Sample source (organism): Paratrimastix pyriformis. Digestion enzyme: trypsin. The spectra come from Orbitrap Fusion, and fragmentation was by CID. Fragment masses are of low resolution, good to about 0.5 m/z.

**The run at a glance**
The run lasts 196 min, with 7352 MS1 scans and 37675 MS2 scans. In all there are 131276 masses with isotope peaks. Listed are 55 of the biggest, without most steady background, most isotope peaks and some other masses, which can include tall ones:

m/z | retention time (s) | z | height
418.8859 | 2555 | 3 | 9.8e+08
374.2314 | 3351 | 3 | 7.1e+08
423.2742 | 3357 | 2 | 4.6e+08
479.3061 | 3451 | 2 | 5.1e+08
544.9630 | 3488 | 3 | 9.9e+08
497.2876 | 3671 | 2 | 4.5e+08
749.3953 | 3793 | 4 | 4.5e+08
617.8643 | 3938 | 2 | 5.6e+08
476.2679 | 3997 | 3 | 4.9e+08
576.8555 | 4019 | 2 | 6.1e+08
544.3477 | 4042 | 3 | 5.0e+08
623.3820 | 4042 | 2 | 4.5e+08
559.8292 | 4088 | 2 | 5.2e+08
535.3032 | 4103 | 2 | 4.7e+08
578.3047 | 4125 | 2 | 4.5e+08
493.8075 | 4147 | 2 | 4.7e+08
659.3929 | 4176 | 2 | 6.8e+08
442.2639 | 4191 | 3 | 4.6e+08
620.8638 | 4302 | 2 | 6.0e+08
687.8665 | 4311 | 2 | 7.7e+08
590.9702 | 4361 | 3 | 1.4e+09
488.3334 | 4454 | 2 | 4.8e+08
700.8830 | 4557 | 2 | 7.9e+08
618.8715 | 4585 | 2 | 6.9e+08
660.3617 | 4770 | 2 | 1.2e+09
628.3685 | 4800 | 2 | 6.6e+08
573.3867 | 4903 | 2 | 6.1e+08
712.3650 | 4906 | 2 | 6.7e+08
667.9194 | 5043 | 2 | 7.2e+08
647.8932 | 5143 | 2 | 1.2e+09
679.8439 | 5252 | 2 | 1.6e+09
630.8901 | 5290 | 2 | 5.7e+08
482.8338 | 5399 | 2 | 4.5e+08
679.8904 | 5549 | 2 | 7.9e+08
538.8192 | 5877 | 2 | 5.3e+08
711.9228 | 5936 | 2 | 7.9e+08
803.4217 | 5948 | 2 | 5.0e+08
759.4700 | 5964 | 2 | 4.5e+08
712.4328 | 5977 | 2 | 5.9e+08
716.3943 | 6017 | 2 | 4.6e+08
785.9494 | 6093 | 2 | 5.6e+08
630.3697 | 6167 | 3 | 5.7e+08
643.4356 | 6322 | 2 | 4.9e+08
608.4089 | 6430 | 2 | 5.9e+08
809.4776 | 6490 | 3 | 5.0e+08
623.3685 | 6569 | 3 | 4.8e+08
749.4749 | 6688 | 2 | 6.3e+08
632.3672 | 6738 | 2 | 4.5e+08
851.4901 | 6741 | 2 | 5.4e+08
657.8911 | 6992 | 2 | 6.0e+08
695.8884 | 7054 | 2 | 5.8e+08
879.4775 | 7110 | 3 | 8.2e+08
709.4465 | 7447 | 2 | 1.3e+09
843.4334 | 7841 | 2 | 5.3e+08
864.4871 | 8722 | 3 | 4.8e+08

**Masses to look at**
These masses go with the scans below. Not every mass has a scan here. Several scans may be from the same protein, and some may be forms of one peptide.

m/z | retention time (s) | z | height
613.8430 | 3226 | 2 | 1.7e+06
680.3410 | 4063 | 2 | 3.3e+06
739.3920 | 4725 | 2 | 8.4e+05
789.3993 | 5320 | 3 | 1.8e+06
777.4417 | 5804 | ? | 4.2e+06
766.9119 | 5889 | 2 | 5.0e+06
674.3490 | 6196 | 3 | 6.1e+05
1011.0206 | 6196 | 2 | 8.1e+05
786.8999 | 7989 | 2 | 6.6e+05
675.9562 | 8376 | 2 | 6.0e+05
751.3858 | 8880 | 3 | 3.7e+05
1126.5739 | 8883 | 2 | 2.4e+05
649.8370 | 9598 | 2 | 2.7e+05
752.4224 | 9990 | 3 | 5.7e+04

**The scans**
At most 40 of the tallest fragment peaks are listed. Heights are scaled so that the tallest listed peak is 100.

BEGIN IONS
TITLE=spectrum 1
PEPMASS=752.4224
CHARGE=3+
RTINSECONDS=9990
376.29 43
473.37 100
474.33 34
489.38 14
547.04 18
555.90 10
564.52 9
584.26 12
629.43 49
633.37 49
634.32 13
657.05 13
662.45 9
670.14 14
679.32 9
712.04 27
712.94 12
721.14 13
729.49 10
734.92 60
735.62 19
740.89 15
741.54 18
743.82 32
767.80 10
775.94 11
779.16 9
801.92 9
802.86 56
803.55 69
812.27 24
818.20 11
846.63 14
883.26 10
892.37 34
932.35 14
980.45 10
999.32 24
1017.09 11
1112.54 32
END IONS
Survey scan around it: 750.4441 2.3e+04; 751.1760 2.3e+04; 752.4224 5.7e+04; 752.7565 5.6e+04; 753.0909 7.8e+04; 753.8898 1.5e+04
Peak annotations:
y1: 376.29
y2: 473.37
y2 M+1: 474.33
b3: 584.26
b10-H2O^2+: 629.43
y3: 633.37
y3 M+1: 634.32
b11^2+: 712.04
y4-NH3: 729.49
y11^2+: 743.82
y12^2+: 779.16
b13^2+: 812.27
b14^2+: 892.37
y6: 980.45
Possible peptides:
1) [+229.1629]-QLLDAGITSFFSLC[+57.0215]PK[+229.1629] | very strong, 99%

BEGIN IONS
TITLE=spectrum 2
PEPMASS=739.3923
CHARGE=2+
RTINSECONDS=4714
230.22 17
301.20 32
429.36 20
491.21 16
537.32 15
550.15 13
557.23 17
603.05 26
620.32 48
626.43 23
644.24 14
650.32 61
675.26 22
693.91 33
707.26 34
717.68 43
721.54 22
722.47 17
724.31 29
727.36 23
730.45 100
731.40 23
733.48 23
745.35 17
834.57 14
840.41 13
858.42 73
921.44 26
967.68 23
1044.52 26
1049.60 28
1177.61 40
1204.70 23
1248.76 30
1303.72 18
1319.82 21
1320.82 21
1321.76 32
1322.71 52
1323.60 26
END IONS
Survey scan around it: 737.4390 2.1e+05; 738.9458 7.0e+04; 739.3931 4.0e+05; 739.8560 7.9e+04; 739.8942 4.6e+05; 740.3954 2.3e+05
Peak annotations:
b1: 301.20
b2: 429.36
b3: 557.23
y4: 620.32
b4-H2O: 626.43
b4: 644.24
b5-H2O: 727.36
precursor-H2O^2+: 730.45
y5: 733.48
b5: 745.35
y6: 834.57
b6-H2O: 840.41
b6: 858.42
y7: 921.44
b7: 1044.52
y8: 1049.60
y9: 1177.61
b8: 1204.70
b9: 1303.72
Possible peptides:
1) [+229.1629]-AQQSTIWC[+57.0215]VR | very strong, 99%

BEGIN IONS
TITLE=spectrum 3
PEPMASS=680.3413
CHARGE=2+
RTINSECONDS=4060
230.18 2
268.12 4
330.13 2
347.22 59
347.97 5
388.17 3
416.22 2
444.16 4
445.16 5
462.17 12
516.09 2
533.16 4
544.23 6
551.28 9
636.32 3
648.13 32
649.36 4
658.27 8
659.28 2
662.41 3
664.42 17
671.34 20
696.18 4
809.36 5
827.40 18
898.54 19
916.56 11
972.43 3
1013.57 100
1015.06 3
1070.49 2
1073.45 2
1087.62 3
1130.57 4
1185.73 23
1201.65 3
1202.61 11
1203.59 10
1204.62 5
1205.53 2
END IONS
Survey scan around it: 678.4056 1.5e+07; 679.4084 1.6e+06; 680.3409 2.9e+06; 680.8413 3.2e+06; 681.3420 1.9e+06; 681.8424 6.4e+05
Peak annotations:
y3-NH3: 330.13
y3: 347.22
b2: 388.17
y4-H2O: 444.16
y4-NH3: 445.16
y4: 462.17
y5-NH3: 516.09
b3: 551.28
a4: 636.32
b4: 664.42
precursor-H2O^2+: 671.34
y6: 696.18
b5: 827.40
b6: 898.54
y8: 972.43
b7: 1013.57
b8: 1070.49
y9: 1073.45
b9: 1185.73
Possible peptides:
1) [+229.1629]-GTYIYAN[+0.9840]GDR | very strong, 99%

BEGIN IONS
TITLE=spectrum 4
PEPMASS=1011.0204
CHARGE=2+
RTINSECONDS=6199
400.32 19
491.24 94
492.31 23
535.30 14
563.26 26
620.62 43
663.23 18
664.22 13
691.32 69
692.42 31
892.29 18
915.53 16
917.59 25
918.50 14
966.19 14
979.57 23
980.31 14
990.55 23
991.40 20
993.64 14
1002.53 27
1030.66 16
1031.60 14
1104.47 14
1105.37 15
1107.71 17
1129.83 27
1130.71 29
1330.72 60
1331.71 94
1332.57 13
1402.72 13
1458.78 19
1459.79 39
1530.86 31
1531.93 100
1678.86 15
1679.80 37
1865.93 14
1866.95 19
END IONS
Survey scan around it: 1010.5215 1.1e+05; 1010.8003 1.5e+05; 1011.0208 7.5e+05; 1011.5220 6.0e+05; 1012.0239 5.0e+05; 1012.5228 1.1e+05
Peak annotations:
b2: 400.32
y4: 491.24
y4 M+1: 492.31
a3: 535.30
b3: 563.26
b4: 620.62
b5: 691.32
b5 M+1: 692.42
y9: 892.29
b7: 917.59
b7 M+1: 918.50
b8: 1030.66
y11: 1104.47
b9: 1129.83
y13: 1330.72
y15: 1458.78
b14: 1530.86
y17: 1678.86
Possible peptides:
1) [+229.1629]-IGYGAPEIVTGGADGC[+57.0215]VR | very strong, 99%

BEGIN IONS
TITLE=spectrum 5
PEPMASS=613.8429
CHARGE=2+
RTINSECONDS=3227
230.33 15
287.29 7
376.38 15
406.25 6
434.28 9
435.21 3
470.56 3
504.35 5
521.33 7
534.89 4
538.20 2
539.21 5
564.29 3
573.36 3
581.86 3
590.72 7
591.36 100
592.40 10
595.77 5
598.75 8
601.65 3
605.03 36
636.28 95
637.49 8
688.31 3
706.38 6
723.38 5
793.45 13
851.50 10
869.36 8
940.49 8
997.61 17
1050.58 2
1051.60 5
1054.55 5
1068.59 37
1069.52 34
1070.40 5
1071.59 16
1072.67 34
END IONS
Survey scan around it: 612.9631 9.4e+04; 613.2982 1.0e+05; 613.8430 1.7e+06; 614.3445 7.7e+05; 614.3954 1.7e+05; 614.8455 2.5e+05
Peak annotations:
b1: 287.29
y1: 376.38
a2: 406.25
b2: 434.28
b2 M+1: 435.21
y2: 504.35
b3: 521.33
y3-H2O: 573.36
y3: 591.36
y3 M+1: 592.40
precursor-H2O^2+: 605.03
b4: 636.28
y4: 706.38
b5: 723.38
y5: 793.45
b6: 851.50
y6: 940.49
Possible peptides:
1) [+229.1629]-GFSDSQK[+229.1629] | very strong, 99%

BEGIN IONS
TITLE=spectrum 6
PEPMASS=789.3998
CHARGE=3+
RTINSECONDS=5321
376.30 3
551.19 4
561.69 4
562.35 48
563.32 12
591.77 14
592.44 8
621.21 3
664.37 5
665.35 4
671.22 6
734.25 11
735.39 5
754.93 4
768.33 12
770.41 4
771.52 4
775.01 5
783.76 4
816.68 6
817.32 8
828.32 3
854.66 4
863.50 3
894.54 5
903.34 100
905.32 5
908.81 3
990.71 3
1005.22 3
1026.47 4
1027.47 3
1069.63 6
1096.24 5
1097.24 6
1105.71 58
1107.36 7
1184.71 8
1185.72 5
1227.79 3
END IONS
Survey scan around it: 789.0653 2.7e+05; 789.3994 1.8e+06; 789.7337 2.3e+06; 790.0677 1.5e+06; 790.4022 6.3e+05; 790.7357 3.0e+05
Peak annotations:
y1: 376.30
b3: 551.19
y2: 562.35
y2 M+1: 563.32
y7^2+: 591.77
b4: 664.37
y4: 734.25
y4 M+1: 735.39
y11^2+: 770.41
b12^2+: 817.32
y5: 863.50
b14^2+: 903.34
y6: 1026.47
y6 M+1: 1027.47
b8: 1069.63
b9: 1184.71
b9 M+1: 1185.72
Possible peptides:
1) [+229.1629]-GTYIYANGDRYEGDWK[+229.1629] | very strong, 99%

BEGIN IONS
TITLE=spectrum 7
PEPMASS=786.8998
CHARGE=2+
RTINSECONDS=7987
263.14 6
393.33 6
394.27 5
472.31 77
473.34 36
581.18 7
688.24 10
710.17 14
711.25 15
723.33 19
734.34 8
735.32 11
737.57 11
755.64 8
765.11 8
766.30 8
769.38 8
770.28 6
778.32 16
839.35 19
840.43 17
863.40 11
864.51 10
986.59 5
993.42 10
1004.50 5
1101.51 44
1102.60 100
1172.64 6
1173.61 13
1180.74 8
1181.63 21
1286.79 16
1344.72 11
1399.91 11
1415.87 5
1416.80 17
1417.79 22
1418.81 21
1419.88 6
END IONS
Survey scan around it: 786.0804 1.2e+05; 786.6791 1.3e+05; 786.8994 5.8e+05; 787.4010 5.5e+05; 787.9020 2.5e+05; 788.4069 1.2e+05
Peak annotations:
b1: 393.33
y4: 472.31
b3: 581.18
b4: 710.17
y6: 734.34
b5: 839.35
y7: 863.40
b6: 986.59
b7: 1101.51
b8: 1172.64
Possible peptides:
1) [+229.1629]-YGMEEFDALLR | very strong, 99%

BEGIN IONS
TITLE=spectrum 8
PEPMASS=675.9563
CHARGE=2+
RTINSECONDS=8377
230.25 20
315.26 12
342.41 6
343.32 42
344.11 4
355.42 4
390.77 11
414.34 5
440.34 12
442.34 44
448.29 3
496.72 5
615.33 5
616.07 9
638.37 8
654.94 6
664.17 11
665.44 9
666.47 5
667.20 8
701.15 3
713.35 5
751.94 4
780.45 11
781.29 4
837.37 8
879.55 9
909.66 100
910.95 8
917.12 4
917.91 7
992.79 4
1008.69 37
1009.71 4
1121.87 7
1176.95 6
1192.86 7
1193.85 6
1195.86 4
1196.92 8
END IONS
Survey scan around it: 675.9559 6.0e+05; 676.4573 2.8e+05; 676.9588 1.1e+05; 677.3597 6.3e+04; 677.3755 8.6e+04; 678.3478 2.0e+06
Peak annotations:
a1: 315.26
b1: 343.32
a2: 414.34
b2: 442.34
b4: 638.37
precursor-H2O^2+: 667.20
y7: 713.35
b6: 780.45
b6 M+1: 781.29
b7: 879.55
y9: 909.66
b8: 992.79
y10: 1008.69
y10 M+1: 1009.71
b10: 1176.95
Possible peptides:
1) [+229.1629]-IVPVAAVLLAR | very strong, 99%

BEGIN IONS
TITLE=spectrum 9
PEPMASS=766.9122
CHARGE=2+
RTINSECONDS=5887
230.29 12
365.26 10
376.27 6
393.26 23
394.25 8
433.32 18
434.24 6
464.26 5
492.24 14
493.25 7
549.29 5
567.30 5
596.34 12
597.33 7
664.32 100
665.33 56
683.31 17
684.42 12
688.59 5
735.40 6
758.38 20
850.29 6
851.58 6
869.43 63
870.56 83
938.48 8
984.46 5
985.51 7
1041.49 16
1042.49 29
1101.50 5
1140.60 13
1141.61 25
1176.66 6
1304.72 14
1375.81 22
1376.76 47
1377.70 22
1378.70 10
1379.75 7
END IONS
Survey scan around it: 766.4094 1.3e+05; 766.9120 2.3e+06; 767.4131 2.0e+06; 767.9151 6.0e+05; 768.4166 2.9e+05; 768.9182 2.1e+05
Peak annotations:
a1: 365.26
y1: 376.27
b1: 393.26
b1 M+1: 394.25
y2: 433.32
y2 M+1: 434.24
a2: 464.26
b2: 492.24
b3: 549.29
y3: 596.34
b4: 664.32
b4 M+1: 665.33
y4: 683.31
b5: 850.29
y5: 869.43
y6: 984.46
y7: 1041.49
y8: 1140.60
Possible peptides:
1) [+229.1629]-YVGDWSYGK[+229.1629] | very strong, 99%

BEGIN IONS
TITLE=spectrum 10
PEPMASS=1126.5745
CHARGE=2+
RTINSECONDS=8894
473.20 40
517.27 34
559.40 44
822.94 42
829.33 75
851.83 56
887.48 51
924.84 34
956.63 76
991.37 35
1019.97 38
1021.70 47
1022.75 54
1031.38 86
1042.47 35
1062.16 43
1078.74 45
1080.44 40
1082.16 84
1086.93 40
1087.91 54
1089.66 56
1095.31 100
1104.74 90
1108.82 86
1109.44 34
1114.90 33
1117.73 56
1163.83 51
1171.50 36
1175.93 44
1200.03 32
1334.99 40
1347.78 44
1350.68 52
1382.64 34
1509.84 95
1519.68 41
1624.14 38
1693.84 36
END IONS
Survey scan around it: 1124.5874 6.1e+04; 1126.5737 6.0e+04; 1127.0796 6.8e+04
Peak annotations:
y5: 517.27
b3: 559.40
b7: 887.48
y10: 1089.66
precursor-H2O^2+: 1117.73
b9: 1163.83
y14: 1509.84
y16: 1693.84
Possible peptides:
1) [+229.1629]-TLDALGSFELGTWDEGGVR | strong, 90%

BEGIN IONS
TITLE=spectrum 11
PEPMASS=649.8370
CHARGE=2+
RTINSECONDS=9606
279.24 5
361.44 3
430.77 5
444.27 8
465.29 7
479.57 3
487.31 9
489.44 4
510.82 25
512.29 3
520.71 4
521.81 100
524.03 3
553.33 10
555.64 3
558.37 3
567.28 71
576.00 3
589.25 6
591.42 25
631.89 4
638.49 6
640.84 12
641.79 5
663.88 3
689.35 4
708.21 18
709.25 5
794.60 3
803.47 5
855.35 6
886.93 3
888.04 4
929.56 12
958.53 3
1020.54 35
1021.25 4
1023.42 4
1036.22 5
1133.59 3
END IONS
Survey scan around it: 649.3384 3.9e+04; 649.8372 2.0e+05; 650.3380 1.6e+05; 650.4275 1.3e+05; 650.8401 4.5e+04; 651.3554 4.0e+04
Peak annotations:
y2: 279.24
b2: 444.27
b3: 591.42
precursor-H2O^2+: 640.84
y6: 708.21
y6 M+1: 709.25
b5: 803.47
y7: 855.35
b7: 1020.54
b8: 1133.59
Possible peptides:
1) [+229.1629]-LTFPDGC[+57.0215]IF | very strong, 99%

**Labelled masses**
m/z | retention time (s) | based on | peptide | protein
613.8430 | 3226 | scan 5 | [+229.1629]-GFSDSQK[+229.1629] | Syntaxin 16 (A0ABQ8UCJ2)
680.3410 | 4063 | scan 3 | [+229.1629]-GTYIYAN[+0.9840]GDR | Phosphatidylinositol-4-phosphate 5-kinase (A0ABQ8UMC9)
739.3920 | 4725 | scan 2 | [+229.1629]-AQQSTIWC[+57.0215]VR | WD domain (A0ABQ8URZ0)
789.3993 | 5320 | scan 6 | [+229.1629]-GTYIYANGDRYEGDWK[+229.1629] | Phosphatidylinositol-4-phosphate 5-kinase (A0ABQ8UMC9)
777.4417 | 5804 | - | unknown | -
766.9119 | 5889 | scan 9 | [+229.1629]-YVGDWSYGK[+229.1629] | Phosphatidylinositol-4-phosphate 5-kinase (A0ABQ8UMC9)
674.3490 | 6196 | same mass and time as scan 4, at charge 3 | [+229.1629]-IGYGAPEIVTGGADGC[+57.0215]VR | WD domain (A0ABQ8URZ0)
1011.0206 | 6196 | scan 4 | [+229.1629]-IGYGAPEIVTGGADGC[+57.0215]VR | WD domain (A0ABQ8URZ0)
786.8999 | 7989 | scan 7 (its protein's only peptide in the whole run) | [+229.1629]-YGMEEFDALLR | Uncharacterized protein (A0ABQ8URW2) (rests on one peptide)
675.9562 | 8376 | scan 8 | [+229.1629]-IVPVAAVLLAR | Uncharacterized protein (A0ABQ8UPQ6)
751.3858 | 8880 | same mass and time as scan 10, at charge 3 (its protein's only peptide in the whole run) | [+229.1629]-TLDALGSFELGTWDEGGVR | 45.2 kDa GTP-binding protein (A0ABQ8UHV3) (rests on one peptide)
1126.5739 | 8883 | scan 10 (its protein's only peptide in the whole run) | [+229.1629]-TLDALGSFELGTWDEGGVR | 45.2 kDa GTP-binding protein (A0ABQ8UHV3) (rests on one peptide)
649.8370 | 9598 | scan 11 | [+229.1629]-LTFPDGC[+57.0215]IF | Phosphatidylinositol-4-phosphate 5-kinase (A0ABQ8UMC9)
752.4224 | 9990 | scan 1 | [+229.1629]-QLLDAGITSFFSLC[+57.0215]PK[+229.1629] | Uncharacterized protein (A0ABQ8UPQ6)

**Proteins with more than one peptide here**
- Scans 1 and 8: 2 peptides of Uncharacterized protein (PAPYR_2618, A0ABQ8UPQ6). These scans cover residues 56-71 and 197-207 of its 502 residues.
- Scans 2 and 4: 2 peptides of WD domain (PAPYR_3702, A0ABQ8URZ0). These scans cover residues 129-146 and 262-271 of its 361 residues.
- Scans 3, 6, 9 and 11: 4 peptides of Phosphatidylinositol-4-phosphate 5-kinase (PAPYR_4355, A0ABQ8UMC9). These scans cover residues 15-23, 97-112 and 311-319 of its 347 residues.